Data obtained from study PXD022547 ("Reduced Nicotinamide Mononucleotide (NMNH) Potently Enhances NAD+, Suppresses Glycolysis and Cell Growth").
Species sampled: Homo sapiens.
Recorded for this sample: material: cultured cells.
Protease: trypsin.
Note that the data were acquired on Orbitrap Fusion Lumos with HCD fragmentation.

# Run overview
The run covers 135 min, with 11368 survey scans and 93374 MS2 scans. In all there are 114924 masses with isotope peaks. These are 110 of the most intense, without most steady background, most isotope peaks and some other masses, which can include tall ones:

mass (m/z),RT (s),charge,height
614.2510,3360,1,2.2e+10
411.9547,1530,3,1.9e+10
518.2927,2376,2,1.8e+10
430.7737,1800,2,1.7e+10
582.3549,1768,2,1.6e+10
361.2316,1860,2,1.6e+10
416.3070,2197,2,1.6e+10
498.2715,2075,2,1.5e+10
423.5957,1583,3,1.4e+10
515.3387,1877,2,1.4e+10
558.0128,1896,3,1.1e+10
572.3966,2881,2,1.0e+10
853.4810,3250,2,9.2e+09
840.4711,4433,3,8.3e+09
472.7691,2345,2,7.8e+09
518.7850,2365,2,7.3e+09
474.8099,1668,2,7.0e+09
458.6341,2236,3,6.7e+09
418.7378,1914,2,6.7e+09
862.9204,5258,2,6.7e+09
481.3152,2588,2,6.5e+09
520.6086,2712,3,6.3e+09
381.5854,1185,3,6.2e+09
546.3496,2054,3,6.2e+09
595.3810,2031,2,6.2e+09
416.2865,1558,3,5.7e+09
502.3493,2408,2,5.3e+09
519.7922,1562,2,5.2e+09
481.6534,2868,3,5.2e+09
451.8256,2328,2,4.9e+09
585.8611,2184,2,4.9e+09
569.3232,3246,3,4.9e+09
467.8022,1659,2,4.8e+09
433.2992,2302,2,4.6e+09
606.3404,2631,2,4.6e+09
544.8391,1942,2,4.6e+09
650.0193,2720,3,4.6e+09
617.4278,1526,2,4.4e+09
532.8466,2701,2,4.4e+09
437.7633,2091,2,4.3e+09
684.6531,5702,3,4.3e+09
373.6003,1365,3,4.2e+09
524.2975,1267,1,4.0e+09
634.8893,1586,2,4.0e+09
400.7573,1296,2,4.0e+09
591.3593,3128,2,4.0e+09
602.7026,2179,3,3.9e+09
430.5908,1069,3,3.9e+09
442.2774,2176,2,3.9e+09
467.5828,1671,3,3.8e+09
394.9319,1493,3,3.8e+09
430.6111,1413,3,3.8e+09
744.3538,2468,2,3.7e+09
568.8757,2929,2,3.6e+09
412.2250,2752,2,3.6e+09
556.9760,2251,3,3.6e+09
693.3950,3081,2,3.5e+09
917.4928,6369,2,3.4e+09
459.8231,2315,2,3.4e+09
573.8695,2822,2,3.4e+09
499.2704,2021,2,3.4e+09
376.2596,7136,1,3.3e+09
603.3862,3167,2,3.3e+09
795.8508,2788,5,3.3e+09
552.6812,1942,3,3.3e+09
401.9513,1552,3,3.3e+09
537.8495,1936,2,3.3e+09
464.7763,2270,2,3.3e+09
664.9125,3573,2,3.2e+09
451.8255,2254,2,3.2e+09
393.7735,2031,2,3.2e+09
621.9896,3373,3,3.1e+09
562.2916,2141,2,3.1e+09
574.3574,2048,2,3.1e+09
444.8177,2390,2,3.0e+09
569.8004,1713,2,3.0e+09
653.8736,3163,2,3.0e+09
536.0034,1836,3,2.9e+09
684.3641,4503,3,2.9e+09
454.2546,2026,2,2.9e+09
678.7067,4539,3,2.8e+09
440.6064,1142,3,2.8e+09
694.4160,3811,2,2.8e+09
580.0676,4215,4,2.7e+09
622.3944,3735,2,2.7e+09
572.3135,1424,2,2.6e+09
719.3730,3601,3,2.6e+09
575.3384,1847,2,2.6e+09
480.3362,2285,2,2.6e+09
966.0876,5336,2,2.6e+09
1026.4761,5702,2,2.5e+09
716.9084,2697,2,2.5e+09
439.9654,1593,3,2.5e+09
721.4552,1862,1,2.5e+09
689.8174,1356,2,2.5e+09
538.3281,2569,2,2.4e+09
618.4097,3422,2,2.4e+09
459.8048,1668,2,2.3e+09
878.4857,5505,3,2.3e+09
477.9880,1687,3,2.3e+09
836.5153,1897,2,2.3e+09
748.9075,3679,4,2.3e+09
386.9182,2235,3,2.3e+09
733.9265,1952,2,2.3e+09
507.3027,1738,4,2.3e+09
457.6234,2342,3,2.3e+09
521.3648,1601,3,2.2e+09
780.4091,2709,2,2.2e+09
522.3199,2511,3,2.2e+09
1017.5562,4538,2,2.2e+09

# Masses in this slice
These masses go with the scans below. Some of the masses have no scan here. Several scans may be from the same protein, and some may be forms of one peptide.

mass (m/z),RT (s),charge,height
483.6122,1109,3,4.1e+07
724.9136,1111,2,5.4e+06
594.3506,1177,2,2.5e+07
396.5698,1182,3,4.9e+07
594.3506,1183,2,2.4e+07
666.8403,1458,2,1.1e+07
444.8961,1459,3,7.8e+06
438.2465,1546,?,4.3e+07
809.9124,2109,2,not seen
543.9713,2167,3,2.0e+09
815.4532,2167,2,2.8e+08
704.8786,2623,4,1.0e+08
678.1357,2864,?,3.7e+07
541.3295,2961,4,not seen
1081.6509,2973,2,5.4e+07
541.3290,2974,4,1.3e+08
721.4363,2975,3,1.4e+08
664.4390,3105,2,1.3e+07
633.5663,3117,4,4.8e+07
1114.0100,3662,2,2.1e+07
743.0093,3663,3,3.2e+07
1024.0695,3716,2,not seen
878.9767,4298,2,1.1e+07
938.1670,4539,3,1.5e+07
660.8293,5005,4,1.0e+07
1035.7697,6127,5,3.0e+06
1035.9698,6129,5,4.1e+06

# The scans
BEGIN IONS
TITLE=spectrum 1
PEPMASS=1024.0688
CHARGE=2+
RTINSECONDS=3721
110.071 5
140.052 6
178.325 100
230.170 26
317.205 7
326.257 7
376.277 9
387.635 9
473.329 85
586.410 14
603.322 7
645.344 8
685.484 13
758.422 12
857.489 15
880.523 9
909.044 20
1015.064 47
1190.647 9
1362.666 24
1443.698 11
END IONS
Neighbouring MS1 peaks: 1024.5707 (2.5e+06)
Assigned peaks: -
Top candidate: unknown

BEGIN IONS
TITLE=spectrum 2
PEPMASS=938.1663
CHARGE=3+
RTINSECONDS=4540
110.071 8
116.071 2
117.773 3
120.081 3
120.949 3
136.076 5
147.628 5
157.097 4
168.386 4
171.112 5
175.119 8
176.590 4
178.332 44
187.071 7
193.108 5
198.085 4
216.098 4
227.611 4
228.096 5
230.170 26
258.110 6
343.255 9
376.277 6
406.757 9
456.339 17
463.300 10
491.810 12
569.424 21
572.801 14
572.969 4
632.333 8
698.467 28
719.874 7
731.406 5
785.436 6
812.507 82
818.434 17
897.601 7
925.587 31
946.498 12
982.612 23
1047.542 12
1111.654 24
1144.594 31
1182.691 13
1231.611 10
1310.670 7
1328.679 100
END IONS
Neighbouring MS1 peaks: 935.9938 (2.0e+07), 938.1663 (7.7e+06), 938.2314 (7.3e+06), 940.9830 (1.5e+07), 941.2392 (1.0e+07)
Assigned peaks: 175.119 [y1], 632.333 [y5], 731.406 [y6], 818.434 [y7], 946.498 [y8], 1047.542 [y9], 1144.594 [y10], 572.801 [y10(2+)], 1231.611 [y11], 1328.679 [y12], 343.255 [b1], 456.339 [b2], 569.424 [b3], 698.467 [b4], 812.507 [b5], 925.587 [b6], 982.612 [b7], 1111.654 [b8], 1182.691 [b9], 1310.670 [y12-H2O], 719.874 [y13-H2O(2+)], 897.601 [a6], 171.112 [internal LG], 187.071 [internal GE], 198.085 [internal SQ-H2O], 216.098 [internal SQ], 258.110 [internal QE], 230.170 [intact tag]
Top candidate: [TMT6plex]-ILLENLGEASSQPSPTQSVQETVR
ID confidence: 0.99

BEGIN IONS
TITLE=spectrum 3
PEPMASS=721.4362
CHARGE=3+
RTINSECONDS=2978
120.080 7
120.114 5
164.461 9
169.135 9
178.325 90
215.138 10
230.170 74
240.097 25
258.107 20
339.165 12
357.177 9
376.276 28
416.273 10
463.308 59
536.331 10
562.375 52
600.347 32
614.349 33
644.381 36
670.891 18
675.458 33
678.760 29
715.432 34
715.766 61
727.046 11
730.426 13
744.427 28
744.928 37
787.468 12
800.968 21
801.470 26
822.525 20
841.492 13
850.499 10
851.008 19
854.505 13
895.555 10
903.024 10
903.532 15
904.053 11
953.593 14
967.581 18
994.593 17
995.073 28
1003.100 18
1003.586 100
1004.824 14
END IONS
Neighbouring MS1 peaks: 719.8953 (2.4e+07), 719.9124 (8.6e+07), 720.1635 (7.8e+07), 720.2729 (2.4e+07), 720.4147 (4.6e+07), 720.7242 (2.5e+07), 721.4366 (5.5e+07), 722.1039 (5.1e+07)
Assigned peaks: 376.276 [y1], 463.308 [y2], 562.375 [y3], 675.458 [y4], 744.427 [b11(2+)], 800.968 [b12(2+)], 850.499 [b13(2+)], 841.492 [b13-H2O(2+)], 715.432 [precursor-H2O(3+)], 715.766 [precursor-NH3(3+)], 120.080 [immonium F], 230.170 [intact tag], 744.928 [b11(2+) iso1], 801.470 [b12(2+) iso1], 851.008 [b13(2+) iso1]
Top candidate: [TMT6plex]-QRVLLFTDDVALVSK[TMT6plex]
ID confidence: 0.90

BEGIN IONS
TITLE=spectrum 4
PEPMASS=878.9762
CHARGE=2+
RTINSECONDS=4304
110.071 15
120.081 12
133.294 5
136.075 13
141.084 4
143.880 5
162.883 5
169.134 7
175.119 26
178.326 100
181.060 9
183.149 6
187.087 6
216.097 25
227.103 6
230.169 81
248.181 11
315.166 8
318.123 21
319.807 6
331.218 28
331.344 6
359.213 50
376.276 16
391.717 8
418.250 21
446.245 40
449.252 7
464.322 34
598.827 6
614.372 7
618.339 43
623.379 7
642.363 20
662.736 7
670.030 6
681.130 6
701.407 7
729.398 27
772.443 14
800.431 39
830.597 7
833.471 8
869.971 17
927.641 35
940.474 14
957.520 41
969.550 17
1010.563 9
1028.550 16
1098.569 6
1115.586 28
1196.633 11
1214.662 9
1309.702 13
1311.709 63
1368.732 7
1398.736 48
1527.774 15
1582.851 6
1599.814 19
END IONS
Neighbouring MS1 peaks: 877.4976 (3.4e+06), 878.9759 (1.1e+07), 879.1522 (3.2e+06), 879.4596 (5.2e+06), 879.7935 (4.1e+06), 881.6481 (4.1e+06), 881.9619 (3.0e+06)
Assigned peaks: 175.119 [y1], 618.339 [y5], 957.520 [y8], 1028.550 [y9], 1115.586 [y10], 1214.662 [y11], 1311.709 [y12], 1398.736 [y13], 359.213 [b1], 446.245 [b2], 642.363 [b4], 729.398 [b5], 800.431 [b6], 1010.563 [b8], 1196.633 [b10], 1309.702 [b11], 1582.851 [b13], 318.123 [y2-NH3], 940.474 [y8-NH3], 1098.569 [y10-NH3], 598.827 [y11-H2O(2+)], 331.218 [a1], 418.250 [a2], 614.372 [a4], 701.407 [a5], 772.443 [a6], 869.971 [precursor-H2O(2+)], 623.379 [internal PLEGLI], 230.169 [intact tag]
Top candidate: [TMT6plex]-ESPVSAPLEGLIC[Carbamidomethyl]R
ID confidence: 0.99

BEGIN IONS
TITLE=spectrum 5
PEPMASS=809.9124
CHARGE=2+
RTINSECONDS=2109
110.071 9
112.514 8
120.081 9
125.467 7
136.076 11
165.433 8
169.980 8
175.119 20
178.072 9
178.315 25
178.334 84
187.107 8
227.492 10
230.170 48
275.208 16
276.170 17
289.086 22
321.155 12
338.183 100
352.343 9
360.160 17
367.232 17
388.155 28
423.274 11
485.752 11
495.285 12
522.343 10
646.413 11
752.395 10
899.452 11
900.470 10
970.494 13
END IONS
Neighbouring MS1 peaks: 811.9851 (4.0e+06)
Assigned peaks: 175.119 [y1], 338.183 [y2], 367.232 [b1], 495.285 [b2], 752.395 [b4], 899.452 [b5], 970.494 [b6], 485.752 [b6(2+)], 321.155 [y2-NH3], 110.071 [immonium H], 120.081 [immonium F], 136.076 [immonium Y], 230.170 [intact tag]
Top candidate: [TMT6plex]-HQQEFAVPDYR
ID confidence: 0.99

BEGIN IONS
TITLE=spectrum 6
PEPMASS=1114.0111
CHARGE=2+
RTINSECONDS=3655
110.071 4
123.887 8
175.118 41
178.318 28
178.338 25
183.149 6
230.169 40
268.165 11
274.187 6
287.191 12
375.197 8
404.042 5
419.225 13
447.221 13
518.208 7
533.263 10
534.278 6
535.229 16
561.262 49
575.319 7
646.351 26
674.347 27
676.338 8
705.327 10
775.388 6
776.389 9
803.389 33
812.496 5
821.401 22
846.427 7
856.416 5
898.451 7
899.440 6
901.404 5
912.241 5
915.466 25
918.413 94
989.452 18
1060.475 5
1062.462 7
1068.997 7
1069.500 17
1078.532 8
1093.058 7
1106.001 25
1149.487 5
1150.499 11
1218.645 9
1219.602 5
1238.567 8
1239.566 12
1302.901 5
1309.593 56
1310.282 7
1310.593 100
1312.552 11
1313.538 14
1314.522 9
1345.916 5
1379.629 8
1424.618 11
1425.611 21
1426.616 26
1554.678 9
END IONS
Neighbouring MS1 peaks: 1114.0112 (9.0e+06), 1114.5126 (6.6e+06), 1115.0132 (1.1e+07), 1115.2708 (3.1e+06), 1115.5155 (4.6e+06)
Assigned peaks: 175.118 [y1], 375.197 [y3], 535.229 [y4], 705.327 [y6], 915.466 [y8], 1078.532 [y9], 1238.567 [y10], 1309.593 [y11], 1424.618 [y12], 287.191 [b1], 447.221 [b2], 561.262 [b3], 674.347 [b4], 803.389 [b5], 918.413 [b6], 989.452 [b7], 1149.487 [b8], 1312.552 [b9], 518.208 [y4-NH3], 898.451 [y8-NH3], 419.225 [a2], 533.263 [a3], 646.351 [a4], 775.388 [a5], 268.165 [internal PLG], 230.169 [intact tag]
Top candidate: [TMT6plex]-GC[Carbamidomethyl]NIEN[Deamidated]AC[Carbamidomethyl]YPLGIC[Carbamidomethyl]AER
ID confidence: 0.99

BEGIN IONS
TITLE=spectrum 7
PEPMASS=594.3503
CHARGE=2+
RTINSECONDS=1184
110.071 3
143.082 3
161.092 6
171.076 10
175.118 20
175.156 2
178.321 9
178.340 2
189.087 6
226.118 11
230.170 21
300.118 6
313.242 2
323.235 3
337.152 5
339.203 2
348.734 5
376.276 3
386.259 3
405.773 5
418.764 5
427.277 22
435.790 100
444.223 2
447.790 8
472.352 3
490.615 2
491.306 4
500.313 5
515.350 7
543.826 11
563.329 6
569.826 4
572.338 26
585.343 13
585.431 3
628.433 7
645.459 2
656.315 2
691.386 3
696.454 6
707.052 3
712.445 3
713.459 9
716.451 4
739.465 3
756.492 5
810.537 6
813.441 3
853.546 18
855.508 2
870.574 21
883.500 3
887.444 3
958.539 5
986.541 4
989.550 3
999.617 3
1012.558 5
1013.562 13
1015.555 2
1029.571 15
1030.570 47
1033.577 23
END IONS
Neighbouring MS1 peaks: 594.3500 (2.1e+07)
Assigned peaks: 175.118 [y1], 645.459 [y3], 870.574 [y5], 435.790 [y5(2+)], 999.617 [y6], 500.313 [y6(2+)], 543.826 [y7(2+)], 189.087 [b2], 656.315 [b6], 515.350 [y2-NH3], 628.433 [y3-NH3], 756.492 [y4-NH3], 853.546 [y5-NH3], 427.277 [y5-NH3(2+)], 491.306 [y6-H2O(2+)], 171.076 [b2-H2O], 300.118 [b3-H2O], 161.092 [a2], 585.343 [precursor-H2O(2+)], 226.118 [internal PQ], 339.203 [internal PQL], 230.170 [intact tag]
Top candidate: TSEPQLK[TMT6plex]R
ID confidence: 0.99

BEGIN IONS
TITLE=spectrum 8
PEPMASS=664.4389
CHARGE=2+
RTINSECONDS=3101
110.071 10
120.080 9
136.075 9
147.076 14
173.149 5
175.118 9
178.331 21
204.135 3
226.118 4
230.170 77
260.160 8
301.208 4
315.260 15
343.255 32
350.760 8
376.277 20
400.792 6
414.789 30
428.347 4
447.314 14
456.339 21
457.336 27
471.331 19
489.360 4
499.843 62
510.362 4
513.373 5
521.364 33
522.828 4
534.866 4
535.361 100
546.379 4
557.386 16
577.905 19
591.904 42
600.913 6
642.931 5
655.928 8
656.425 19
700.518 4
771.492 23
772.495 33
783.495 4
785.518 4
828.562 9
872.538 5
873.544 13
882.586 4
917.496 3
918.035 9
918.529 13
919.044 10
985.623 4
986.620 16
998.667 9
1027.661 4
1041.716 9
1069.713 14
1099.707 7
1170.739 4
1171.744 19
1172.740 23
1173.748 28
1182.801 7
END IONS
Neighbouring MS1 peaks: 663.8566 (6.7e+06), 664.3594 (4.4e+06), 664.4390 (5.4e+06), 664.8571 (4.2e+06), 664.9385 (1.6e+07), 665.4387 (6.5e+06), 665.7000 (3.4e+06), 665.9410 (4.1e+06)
Assigned peaks: 376.277 [y1], 447.314 [y2], 546.379 [y3], 771.492 [y5], 872.538 [y6], 985.623 [y7], 343.255 [b1], 456.339 [b2], 557.386 [b3], 656.425 [y4-H2O], 315.260 [a1], 428.347 [a2], 655.928 [precursor-NH3(2+)], 230.170 [intact tag]
Top candidate: [TMT6plex]-LITPQVAK[TMT6plex]
ID confidence: 0.99

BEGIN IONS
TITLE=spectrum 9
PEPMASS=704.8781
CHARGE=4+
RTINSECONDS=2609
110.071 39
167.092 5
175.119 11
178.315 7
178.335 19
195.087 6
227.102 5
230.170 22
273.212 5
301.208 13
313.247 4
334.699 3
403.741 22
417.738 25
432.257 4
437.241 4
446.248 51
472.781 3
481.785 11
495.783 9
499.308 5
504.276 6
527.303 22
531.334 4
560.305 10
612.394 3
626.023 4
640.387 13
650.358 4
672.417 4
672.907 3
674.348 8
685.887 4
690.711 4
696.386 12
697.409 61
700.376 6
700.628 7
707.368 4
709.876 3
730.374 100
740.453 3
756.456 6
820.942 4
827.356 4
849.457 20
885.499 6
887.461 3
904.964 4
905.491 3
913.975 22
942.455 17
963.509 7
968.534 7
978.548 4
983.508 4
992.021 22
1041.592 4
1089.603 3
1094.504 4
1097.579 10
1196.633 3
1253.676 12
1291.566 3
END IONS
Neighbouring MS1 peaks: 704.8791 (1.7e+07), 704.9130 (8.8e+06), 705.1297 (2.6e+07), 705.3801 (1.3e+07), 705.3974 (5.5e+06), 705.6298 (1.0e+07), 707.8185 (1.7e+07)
Assigned peaks: -
Top candidate: no reliable match

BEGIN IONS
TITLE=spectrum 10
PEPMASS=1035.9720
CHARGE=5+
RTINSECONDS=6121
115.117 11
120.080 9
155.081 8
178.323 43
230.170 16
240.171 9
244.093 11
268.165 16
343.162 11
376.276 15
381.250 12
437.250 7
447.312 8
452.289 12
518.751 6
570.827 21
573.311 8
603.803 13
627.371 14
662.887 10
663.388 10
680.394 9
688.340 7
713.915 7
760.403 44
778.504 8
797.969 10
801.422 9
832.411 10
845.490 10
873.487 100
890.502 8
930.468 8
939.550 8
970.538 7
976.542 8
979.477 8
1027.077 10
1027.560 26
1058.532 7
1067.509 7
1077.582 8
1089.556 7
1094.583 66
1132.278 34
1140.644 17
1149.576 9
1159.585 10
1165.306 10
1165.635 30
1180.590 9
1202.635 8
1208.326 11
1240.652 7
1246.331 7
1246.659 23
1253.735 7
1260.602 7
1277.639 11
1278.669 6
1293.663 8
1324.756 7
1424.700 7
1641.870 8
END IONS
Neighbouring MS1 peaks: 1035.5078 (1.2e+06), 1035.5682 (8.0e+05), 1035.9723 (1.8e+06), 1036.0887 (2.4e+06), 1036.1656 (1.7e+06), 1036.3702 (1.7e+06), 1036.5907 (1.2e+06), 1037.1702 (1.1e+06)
Assigned peaks: 376.276 [y1], 1077.582 [y14(2+)], 1094.583 [y22(3+)], 1132.278 [y23(3+)], 1165.306 [y24(3+)], 1246.331 [y26(3+)], 760.403 [b5], 873.487 [b6], 970.538 [b7], 1027.560 [b8], 1140.644 [b9], 1253.735 [b10], 1324.756 [b11], 845.490 [a6], 268.165 [internal IPG], 343.162 [internal DQV], 381.250 [internal IPGL], 452.289 [internal PGLLA], 120.080 [immonium F], 230.170 [intact tag], 1165.635 [y24(3+) iso1], 1246.659 [y26(3+) iso1]
Top candidate: [TMT6plex]-TDLSNIPGLLAIDQVLPEESQK[TMT6plex]AESQNTFEETELELK[TMT6plex]K[TMT6plex] at M+2
ID confidence: 0.85

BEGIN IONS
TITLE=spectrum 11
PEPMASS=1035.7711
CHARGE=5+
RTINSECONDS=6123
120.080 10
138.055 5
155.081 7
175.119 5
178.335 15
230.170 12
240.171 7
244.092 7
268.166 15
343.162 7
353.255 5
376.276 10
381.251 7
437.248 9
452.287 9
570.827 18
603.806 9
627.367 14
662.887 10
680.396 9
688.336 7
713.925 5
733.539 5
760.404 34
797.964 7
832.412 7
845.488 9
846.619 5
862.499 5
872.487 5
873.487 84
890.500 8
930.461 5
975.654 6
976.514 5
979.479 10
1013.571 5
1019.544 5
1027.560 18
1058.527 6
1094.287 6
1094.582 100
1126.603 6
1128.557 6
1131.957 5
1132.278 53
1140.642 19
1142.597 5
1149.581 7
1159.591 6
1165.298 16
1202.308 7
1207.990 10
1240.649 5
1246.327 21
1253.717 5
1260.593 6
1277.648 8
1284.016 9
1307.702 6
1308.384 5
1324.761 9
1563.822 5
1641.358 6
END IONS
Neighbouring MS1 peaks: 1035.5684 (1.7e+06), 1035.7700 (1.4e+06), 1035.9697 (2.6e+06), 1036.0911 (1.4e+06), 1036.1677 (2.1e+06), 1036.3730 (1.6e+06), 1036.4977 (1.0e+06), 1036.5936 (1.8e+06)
Assigned peaks: 376.276 [y1], 733.539 [y2], 846.619 [y3], 975.654 [y4], 862.499 [y10(2+)], 1641.358 [y22(2+)], 1094.582 [y22(3+)], 1132.278 [y23(3+)], 1165.298 [y24(3+)], 1207.990 [y25(3+)], 1246.327 [y26(3+)], 1284.016 [y27(3+)], 1307.702 [y28(3+)], 760.404 [b5], 873.487 [b6], 1027.560 [b8], 1140.642 [b9], 1253.717 [b10], 1324.761 [b11], 845.488 [a6], 155.081 [internal PG], 244.092 [internal DQ], 268.166 [internal IPG], 343.162 [internal DQV], 381.251 [internal IPGL], 452.287 [internal PGLLA], 120.080 [immonium F], 230.170 [intact tag]
Top candidate: [TMT6plex]-TDLSNIPGLLAIDQVLPEESQK[TMT6plex]AESQNTFEETELELK[TMT6plex]K[TMT6plex] at M+1
ID confidence: 0.90

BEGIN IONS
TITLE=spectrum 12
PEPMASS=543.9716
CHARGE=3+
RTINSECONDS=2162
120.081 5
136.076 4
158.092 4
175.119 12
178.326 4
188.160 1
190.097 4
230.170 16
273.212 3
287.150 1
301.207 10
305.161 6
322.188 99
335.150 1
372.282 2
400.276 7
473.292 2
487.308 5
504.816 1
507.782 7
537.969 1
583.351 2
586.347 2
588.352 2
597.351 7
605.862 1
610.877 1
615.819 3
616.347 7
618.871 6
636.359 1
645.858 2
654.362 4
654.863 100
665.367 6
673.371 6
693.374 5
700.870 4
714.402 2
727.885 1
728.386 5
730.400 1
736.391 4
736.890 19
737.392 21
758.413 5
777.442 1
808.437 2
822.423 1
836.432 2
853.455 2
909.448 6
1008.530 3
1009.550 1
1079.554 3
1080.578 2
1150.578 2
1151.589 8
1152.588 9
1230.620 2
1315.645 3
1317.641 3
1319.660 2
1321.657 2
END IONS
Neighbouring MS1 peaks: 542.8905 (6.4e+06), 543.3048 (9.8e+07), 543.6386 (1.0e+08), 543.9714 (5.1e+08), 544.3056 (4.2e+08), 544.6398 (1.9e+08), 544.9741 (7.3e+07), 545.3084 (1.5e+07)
Assigned peaks: 175.119 [y1], 322.188 [y2], 507.782 [y6(2+)], 1230.620 [y8], 615.819 [y8(2+)], 301.207 [b1], 400.276 [b2], 487.308 [b3], 616.347 [b4], 673.371 [b5], 836.432 [b6], 597.351 [b7(2+)], 654.863 [b8(2+)], 158.092 [y1-NH3], 305.161 [y2-NH3], 777.442 [y4-NH3], 645.858 [b8-H2O(2+)], 273.212 [a1], 372.282 [a2], 588.352 [a4], 808.437 [a6], 537.969 [precursor-H2O(3+)], 473.292 [internal K[TMT6plex]D], 636.359 [internal YK[TMT6plex]D], 693.374 [internal GYK[TMT6plex]D], 120.081 [immonium F], 136.076 [immonium Y], 230.170 [intact tag]
Top candidate: [TMT6plex]-AVSEGYK[TMT6plex]DFR
ID confidence: 0.99

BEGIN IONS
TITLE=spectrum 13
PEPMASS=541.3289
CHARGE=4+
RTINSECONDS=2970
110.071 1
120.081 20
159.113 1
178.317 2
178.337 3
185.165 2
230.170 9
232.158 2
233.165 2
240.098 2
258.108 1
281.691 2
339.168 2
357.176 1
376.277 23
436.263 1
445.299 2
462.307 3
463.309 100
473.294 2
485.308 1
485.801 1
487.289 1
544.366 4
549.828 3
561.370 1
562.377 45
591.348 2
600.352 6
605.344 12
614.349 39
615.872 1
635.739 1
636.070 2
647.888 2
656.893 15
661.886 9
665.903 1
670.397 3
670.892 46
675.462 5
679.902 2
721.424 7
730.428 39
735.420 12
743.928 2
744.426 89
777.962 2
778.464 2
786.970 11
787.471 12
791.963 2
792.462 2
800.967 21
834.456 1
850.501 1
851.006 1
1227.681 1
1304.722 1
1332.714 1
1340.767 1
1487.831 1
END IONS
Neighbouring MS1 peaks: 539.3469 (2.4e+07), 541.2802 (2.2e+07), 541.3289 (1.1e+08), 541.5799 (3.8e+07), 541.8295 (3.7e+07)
Same neutral mass as scan 3, at another charge and at about the same time. The peaks in common include that scan's b11(2+), b12(2+), b13(2+), y1, y2, y3 and y4.
Assigned peaks: 376.277 [y1], 463.309 [y2], 232.158 [y2(2+)], 562.377 [y3], 281.691 [y3(2+)], 675.462 [y4], 1487.831 [b11], 744.426 [b11(2+)], 800.967 [b12(2+)], 850.501 [b13(2+)], 445.299 [y2-H2O], 544.366 [y3-H2O], 485.308 [b6-NH3(2+)], 735.420 [b11-H2O(2+)], 791.963 [b12-H2O(2+)], 792.462 [b12-NH3(2+)], 120.081 [immonium F], 230.170 [intact tag], 851.006 [b13(2+) iso1]
Top candidate: [TMT6plex]-QRVLLFTDDVALVSK[TMT6plex]
ID confidence: 0.90

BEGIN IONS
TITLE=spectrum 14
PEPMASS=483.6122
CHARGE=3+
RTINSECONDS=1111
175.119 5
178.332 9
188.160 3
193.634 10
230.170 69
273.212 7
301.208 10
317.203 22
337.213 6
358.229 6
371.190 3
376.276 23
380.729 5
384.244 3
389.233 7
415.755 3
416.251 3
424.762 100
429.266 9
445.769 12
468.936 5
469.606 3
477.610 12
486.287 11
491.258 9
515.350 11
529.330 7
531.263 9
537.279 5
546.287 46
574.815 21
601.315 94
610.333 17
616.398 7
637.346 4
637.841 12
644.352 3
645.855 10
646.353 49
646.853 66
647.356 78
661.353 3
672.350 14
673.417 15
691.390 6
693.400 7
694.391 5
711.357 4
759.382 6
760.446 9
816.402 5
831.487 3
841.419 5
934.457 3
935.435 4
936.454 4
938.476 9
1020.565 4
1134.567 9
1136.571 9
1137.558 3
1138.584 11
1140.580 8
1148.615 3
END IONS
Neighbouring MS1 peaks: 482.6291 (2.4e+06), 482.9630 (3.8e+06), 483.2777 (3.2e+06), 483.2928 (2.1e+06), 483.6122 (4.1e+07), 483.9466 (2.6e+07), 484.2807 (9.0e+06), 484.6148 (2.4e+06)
Assigned peaks: 376.276 [y1], 424.762 [y6(2+)], 1020.565 [y8], 1148.615 [y10], 574.815 [y10(2+)], 301.208 [b1], 358.229 [b2], 429.266 [b3], 486.287 [b4], 601.315 [b5], 672.350 [b6], 759.382 [b7], 816.402 [b8], 537.279 [b10(2+)], 515.350 [y2-NH3], 616.398 [y3-NH3], 673.417 [y4-NH3], 337.213 [y4-NH3(2+)], 760.446 [y5-NH3], 380.729 [y5-NH3(2+)], 831.487 [y6-NH3], 415.755 [y6-H2O(2+)], 416.251 [y6-NH3(2+)], 273.212 [a1], 644.352 [a6], 477.610 [precursor-H2O(3+)], 230.170 [intact tag]
Top candidate: [TMT6plex]-AGAGDASGTRK[TMT6plex]
ID confidence: 0.99

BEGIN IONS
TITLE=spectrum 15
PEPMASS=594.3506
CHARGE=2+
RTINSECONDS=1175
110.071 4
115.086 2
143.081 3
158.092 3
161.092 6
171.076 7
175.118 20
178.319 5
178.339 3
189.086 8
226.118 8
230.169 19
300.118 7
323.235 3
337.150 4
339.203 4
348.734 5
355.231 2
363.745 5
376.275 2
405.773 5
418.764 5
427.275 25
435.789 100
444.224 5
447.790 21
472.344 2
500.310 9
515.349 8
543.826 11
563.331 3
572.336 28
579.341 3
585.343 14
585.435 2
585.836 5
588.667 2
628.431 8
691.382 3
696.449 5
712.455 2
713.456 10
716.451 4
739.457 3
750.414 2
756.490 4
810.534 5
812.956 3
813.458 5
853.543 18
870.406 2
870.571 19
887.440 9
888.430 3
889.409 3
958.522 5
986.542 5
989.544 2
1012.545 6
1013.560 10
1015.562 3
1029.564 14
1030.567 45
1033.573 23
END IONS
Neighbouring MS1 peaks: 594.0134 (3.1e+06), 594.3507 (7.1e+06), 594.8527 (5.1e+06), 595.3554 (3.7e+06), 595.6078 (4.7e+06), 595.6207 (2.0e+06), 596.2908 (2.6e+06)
Same precursor as scan 7 and at about the same time. Recurring here: that scan's b2, y1, y5, y5(2+), y6(2+) and y7(2+).
Assigned peaks: 175.118 [y1], 870.571 [y5], 435.789 [y5(2+)], 500.310 [y6(2+)], 543.826 [y7(2+)], 189.086 [b2], 158.092 [y1-NH3], 515.349 [y2-NH3], 628.431 [y3-NH3], 756.490 [y4-NH3], 853.543 [y5-NH3], 427.275 [y5-NH3(2+)], 171.076 [b2-H2O], 300.118 [b3-H2O], 161.092 [a2], 585.343 [precursor-H2O(2+)], 585.836 [precursor-NH3(2+)], 226.118 [internal PQ], 339.203 [internal PQL], 230.169 [intact tag]
Top candidate: TSEPQLK[TMT6plex]R
ID confidence: 0.95

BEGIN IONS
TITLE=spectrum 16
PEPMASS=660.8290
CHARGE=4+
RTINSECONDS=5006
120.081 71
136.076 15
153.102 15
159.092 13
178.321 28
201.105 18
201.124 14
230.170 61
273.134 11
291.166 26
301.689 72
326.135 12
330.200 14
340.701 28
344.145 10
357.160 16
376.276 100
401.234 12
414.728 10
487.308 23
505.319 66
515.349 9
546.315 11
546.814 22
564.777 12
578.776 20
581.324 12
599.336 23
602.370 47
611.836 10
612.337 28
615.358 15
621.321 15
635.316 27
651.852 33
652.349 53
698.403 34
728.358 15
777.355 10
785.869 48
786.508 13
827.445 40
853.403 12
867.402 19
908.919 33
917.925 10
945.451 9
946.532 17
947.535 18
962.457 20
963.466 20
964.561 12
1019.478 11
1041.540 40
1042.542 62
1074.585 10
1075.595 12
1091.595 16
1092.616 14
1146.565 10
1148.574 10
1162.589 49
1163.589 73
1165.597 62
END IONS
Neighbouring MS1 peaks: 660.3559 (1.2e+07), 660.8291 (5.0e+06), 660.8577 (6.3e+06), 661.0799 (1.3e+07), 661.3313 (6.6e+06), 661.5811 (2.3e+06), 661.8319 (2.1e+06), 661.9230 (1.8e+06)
Assigned peaks: 376.276 [y1], 505.319 [y2], 602.370 [y3], 301.689 [y3(2+)], 330.200 [y4(2+)], 1019.478 [b6], 578.776 [b7(2+)], 635.316 [b8(2+)], 728.358 [b9(2+)], 785.869 [b10(2+)], 867.402 [b11(2+)], 917.925 [b12(2+)], 487.308 [y2-H2O], 777.355 [b10-NH3(2+)], 908.919 [b12-H2O(2+)], 273.134 [a2], 120.081 [immonium F], 136.076 [immonium Y], 159.092 [immonium W], 230.170 [intact tag]
Top candidate: NWDDMK[TMT6plex]HLWDYTFGPEK[TMT6plex]
ID confidence: 0.99

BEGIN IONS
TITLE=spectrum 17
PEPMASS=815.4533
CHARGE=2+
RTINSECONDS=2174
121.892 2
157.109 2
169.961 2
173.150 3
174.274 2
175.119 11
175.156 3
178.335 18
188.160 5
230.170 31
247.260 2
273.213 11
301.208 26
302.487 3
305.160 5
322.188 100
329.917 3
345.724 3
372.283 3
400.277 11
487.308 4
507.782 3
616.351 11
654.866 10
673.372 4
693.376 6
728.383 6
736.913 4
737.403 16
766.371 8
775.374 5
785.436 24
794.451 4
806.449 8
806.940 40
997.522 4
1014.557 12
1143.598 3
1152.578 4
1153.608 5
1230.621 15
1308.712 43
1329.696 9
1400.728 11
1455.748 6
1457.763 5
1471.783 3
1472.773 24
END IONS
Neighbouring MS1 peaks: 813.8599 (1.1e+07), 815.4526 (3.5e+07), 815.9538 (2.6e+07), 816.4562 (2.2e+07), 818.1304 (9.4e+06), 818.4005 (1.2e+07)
Same neutral mass as scan 12, in a different charge state and at about the same time. Recurring here: scan 12's b3, b4, b5, b8(2+), y1, y2, y6(2+) and y8.
Assigned peaks: 175.119 [y1], 322.188 [y2], 1014.557 [y6], 507.782 [y6(2+)], 1143.598 [y7], 1230.621 [y8], 1329.696 [y9], 301.208 [b1], 400.277 [b2], 487.308 [b3], 616.351 [b4], 673.372 [b5], 1308.712 [b8], 654.866 [b8(2+)], 157.109 [y1-H2O], 305.160 [y2-NH3], 997.522 [y6-NH3], 273.213 [a1], 372.283 [a2], 806.449 [precursor-H2O(2+)], 806.940 [precursor-NH3(2+)], 693.376 [internal GYK[TMT6plex]D], 230.170 [intact tag]
Top candidate: [TMT6plex]-AVSEGYK[TMT6plex]DFR
ID confidence: 0.99

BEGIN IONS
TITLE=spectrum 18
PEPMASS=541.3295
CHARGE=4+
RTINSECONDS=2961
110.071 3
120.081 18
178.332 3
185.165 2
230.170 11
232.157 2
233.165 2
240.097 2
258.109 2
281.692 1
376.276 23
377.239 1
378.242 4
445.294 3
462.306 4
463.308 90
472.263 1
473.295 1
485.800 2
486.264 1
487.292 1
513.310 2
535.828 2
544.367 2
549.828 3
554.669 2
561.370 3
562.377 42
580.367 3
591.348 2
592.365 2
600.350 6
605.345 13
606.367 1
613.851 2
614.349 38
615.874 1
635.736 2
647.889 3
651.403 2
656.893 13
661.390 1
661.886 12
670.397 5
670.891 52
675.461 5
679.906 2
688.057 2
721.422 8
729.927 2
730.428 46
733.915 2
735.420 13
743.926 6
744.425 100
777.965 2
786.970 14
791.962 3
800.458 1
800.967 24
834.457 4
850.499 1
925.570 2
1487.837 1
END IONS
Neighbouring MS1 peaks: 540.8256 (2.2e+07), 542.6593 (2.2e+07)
The same neutral mass as scan 3, at another charge and at about the same time. Shared peaks include scan 3's b11(2+), b12(2+), b13(2+), y1, y2, y3 and y4.
Assigned peaks: 376.276 [y1], 463.308 [y2], 232.157 [y2(2+)], 562.377 [y3], 281.692 [y3(2+)], 675.461 [y4], 1487.837 [b11], 744.425 [b11(2+)], 800.967 [b12(2+)], 850.499 [b13(2+)], 445.294 [y2-H2O], 544.367 [y3-H2O], 535.828 [b7-NH3(2+)], 735.420 [b11-H2O(2+)], 791.962 [b12-H2O(2+)], 120.081 [immonium F], 230.170 [intact tag]
Top candidate: [TMT6plex]-QRVLLFTDDVALVSK[TMT6plex]
ID confidence: 0.90

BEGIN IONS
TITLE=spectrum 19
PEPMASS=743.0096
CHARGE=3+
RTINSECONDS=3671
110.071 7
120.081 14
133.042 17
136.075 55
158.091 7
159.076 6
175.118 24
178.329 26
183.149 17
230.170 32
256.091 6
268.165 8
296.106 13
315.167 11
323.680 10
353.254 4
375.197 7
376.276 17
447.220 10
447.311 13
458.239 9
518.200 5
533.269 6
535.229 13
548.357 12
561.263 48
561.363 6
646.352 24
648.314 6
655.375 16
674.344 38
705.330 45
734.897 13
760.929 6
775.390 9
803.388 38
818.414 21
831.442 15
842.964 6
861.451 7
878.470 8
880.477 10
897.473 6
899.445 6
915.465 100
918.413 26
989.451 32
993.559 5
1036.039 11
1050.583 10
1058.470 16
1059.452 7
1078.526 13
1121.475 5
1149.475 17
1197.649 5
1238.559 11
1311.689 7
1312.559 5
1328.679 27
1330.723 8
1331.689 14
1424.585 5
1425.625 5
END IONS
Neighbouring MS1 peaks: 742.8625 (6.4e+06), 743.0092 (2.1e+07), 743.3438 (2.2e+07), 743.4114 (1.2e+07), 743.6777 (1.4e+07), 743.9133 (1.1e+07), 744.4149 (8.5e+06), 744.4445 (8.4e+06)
The same neutral mass as scan 6, at another charge and at about the same time. Shared peaks include that scan's b9, y1, y3, y4, y6, y8, y9 and y10.
Assigned peaks: 175.118 [y1], 375.197 [y3], 535.229 [y4], 648.314 [y5], 705.330 [y6], 818.414 [y7], 915.465 [y8], 458.239 [y8(2+)], 1078.526 [y9], 1238.559 [y10], 447.220 [b2], 561.263 [b3], 674.344 [b4], 803.388 [b5], 918.413 [b6], 989.451 [b7], 1149.475 [b8], 1312.559 [b9], 158.091 [y1-NH3], 518.200 [y4-NH3], 533.269 [a3], 646.352 [a4], 775.390 [a5], 268.165 [internal PLG], 133.042 [immonium C(cam)], 136.075 [immonium Y], 230.170 [intact tag]
Top candidate: [TMT6plex]-GC[Carbamidomethyl]NIEN[Deamidated]AC[Carbamidomethyl]YPLGIC[Carbamidomethyl]AER
ID confidence: 0.99

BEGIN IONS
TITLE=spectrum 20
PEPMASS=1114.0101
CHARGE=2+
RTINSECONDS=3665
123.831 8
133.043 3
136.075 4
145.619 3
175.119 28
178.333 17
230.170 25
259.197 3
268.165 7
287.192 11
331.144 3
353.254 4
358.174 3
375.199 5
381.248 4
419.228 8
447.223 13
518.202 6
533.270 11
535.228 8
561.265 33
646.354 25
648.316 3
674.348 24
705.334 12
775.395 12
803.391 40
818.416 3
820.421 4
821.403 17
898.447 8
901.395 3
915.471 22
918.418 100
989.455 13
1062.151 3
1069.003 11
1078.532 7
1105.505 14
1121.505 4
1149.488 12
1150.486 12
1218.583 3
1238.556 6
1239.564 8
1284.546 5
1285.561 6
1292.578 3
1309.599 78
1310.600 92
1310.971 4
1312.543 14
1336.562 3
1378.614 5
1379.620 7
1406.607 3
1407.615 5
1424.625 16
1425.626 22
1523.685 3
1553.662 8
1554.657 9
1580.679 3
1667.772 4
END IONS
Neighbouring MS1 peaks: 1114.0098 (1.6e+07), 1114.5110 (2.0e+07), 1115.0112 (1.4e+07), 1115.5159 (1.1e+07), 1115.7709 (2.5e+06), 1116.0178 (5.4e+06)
Same neutral mass as scan 19, in a different charge state and at about the same time. Shared peaks include that scan's y3, y4, y5, y6, y7, y8, y9 and y10.
Assigned peaks: 175.119 [y1], 375.199 [y3], 535.228 [y4], 648.316 [y5], 705.334 [y6], 818.416 [y7], 915.471 [y8], 1078.532 [y9], 1238.556 [y10], 1309.599 [y11], 1424.625 [y12], 1553.662 [y13], 287.192 [b1], 447.223 [b2], 561.265 [b3], 674.348 [b4], 803.391 [b5], 918.418 [b6], 989.455 [b7], 1149.488 [b8], 1312.543 [b9], 358.174 [y3-NH3], 518.202 [y4-NH3], 898.447 [y8-NH3], 1292.578 [y11-NH3], 1406.607 [y12-H2O], 1407.615 [y12-NH3], 901.395 [b6-NH3], 259.197 [a1], 419.228 [a2], 533.270 [a3], 646.354 [a4], 775.395 [a5], 1284.546 [a9], 1105.505 [precursor-NH3(2+)], 268.165 [internal PLG], 331.144 [internal GIC[Carbamidomethyl]], 381.248 [internal PLGI], 133.043 [immonium C(cam)], 136.075 [immonium Y], 230.170 [intact tag], 1150.486 [b8 iso1], 1239.564 [y10 iso1], 1285.561 [a9 iso1], 1310.600 [y11 iso1], 1425.626 [y12 iso1], 1554.657 [y13 iso1]
Top candidate: [TMT6plex]-GC[Carbamidomethyl]NIEN[Deamidated]AC[Carbamidomethyl]YPLGIC[Carbamidomethyl]AER
ID confidence: 0.99

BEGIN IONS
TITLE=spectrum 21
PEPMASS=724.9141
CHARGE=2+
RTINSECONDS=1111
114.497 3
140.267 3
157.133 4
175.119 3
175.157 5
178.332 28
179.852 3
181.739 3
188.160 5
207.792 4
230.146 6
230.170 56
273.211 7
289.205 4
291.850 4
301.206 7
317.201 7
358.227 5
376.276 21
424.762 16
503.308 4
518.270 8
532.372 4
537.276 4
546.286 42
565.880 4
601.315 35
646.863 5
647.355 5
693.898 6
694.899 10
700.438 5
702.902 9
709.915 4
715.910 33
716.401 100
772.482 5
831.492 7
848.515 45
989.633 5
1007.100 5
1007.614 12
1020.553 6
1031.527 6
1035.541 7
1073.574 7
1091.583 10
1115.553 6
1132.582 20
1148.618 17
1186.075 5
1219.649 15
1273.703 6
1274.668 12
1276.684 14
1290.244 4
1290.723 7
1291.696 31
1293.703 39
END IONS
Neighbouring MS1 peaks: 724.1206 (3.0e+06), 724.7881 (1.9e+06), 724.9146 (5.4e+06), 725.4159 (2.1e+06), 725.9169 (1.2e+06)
The same neutral mass as scan 14, in a different charge state and at about the same time. The peaks in common include that scan's b1, b2, b5, b10(2+), y1, y6(2+), y8 and y10.
Assigned peaks: 376.276 [y1], 532.372 [y2], 848.515 [y6], 424.762 [y6(2+)], 1020.553 [y8], 1091.583 [y9], 1148.618 [y10], 301.206 [b1], 358.227 [b2], 601.315 [b5], 1073.574 [b10], 537.276 [b10(2+)], 831.492 [y6-NH3], 273.211 [a1], 715.910 [precursor-H2O(2+)], 716.401 [precursor-NH3(2+)], 230.170 [intact tag]
Top candidate: [TMT6plex]-AGAGDASGTRK[TMT6plex]
ID confidence: 0.99

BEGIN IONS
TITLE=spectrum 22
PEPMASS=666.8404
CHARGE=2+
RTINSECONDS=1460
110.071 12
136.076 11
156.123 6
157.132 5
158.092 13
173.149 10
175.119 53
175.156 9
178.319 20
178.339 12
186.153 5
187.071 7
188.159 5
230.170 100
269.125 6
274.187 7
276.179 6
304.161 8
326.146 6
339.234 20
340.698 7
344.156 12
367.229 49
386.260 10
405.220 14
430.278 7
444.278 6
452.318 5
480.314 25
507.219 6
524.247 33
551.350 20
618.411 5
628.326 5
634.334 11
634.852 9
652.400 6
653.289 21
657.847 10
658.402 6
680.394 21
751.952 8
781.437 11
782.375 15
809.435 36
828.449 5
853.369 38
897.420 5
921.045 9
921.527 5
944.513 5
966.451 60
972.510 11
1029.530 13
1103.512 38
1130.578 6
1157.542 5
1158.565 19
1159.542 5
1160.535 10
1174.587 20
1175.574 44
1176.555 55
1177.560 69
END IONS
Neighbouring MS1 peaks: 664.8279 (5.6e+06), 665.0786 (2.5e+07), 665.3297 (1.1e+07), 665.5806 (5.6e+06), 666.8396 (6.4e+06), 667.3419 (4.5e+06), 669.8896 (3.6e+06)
Assigned peaks: 175.119 [y1], 304.161 [y2], 524.247 [y4], 653.289 [y5], 853.369 [y7], 966.451 [y8], 367.229 [b1], 480.314 [b2], 551.350 [b3], 680.394 [b4], 340.698 [b4(2+)], 809.435 [b5], 405.220 [b5(2+)], 1029.530 [b7], 1158.565 [b8], 158.092 [y1-NH3], 344.156 [y3-NH3], 507.219 [y4-NH3], 339.234 [a1], 452.318 [a2], 652.400 [a4], 781.437 [a5], 187.071 [internal GE], 110.071 [immonium H], 136.076 [immonium Y], 230.170 [intact tag]
Top candidate: [TMT6plex]-HLAEEYGER
ID confidence: 0.99

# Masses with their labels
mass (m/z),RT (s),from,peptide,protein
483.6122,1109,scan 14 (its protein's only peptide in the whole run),[TMT6plex]-AGAGDASGTRK[TMT6plex],HACD2 (rests on one peptide)
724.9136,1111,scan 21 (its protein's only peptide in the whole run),[TMT6plex]-AGAGDASGTRK[TMT6plex],HACD2 (rests on one peptide)
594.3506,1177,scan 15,TSEPQLK[TMT6plex]R,C11orf98
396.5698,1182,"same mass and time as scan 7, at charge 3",TSEPQLK[TMT6plex]R,C11orf98
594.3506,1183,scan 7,TSEPQLK[TMT6plex]R,C11orf98
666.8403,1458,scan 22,[TMT6plex]-HLAEEYGER,WDR44
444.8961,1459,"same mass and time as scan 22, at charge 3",[TMT6plex]-HLAEEYGER,WDR44
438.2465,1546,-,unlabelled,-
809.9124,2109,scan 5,[TMT6plex]-HQQEFAVPDYR,NCOR1
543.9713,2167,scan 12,[TMT6plex]-AVSEGYK[TMT6plex]DFR,CDA
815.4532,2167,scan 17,[TMT6plex]-AVSEGYK[TMT6plex]DFR,CDA
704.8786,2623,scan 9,unlabelled,-
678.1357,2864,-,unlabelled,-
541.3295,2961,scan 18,[TMT6plex]-QRVLLFTDDVALVSK[TMT6plex],VPS13C
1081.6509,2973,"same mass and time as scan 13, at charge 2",[TMT6plex]-QRVLLFTDDVALVSK[TMT6plex],VPS13C
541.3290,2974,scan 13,[TMT6plex]-QRVLLFTDDVALVSK[TMT6plex],VPS13C
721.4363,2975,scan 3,[TMT6plex]-QRVLLFTDDVALVSK[TMT6plex],VPS13C
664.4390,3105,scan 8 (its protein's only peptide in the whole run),[TMT6plex]-LITPQVAK[TMT6plex],PATL1 (rests on one peptide)
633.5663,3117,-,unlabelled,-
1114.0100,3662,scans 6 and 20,[TMT6plex]-GC[Carbamidomethyl]NIEN[Deamidated]AC[Carbamidomethyl]YPLGIC[Carbamidomethyl]AER,CDA
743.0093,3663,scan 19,[TMT6plex]-GC[Carbamidomethyl]NIEN[Deamidated]AC[Carbamidomethyl]YPLGIC[Carbamidomethyl]AER,CDA
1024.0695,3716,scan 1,unlabelled,-
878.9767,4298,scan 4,[TMT6plex]-ESPVSAPLEGLIC[Carbamidomethyl]R,NCOR1
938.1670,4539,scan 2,[TMT6plex]-ILLENLGEASSQPSPTQSVQETVR,VPS13C
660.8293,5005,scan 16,NWDDMK[TMT6plex]HLWDYTFGPEK[TMT6plex],ACTR2
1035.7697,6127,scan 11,[TMT6plex]-TDLSNIPGLLAIDQVLPEESQK[TMT6plex]AESQNTFEETELELK[TMT6plex]K[TMT6plex] at M+1,WDR44
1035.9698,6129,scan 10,[TMT6plex]-TDLSNIPGLLAIDQVLPEESQK[TMT6plex]AESQNTFEETELELK[TMT6plex]K[TMT6plex] at M+2,WDR44

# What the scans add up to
- Scans 2, 3, 13 and 18: 2 peptides of Intermembrane lipid transfer protein VPS13C (VPS13C, Q709C8). These scans cover residues 1881-1904 and 3059-3073 of its 3753 residues.
- Scans 4 and 5: 2 peptides of Nuclear receptor corepressor 1 (NCOR1, O75376). These scans cover residues 34-44 and 1262-1275 of its 2440 residues.
- Scans 6, 12, 17, 19 and 20: 2 peptides of Cytidine deaminase (CDA, P32320). These scans cover residues 52-68 and 74-83 of its 146 residues.
- Scans 10, 11 and 22: 2 peptides of WD repeat-containing protein 44 (WDR44, Q5JSH3). These scans cover residues 102-139 and 441-449 of its 913 residues.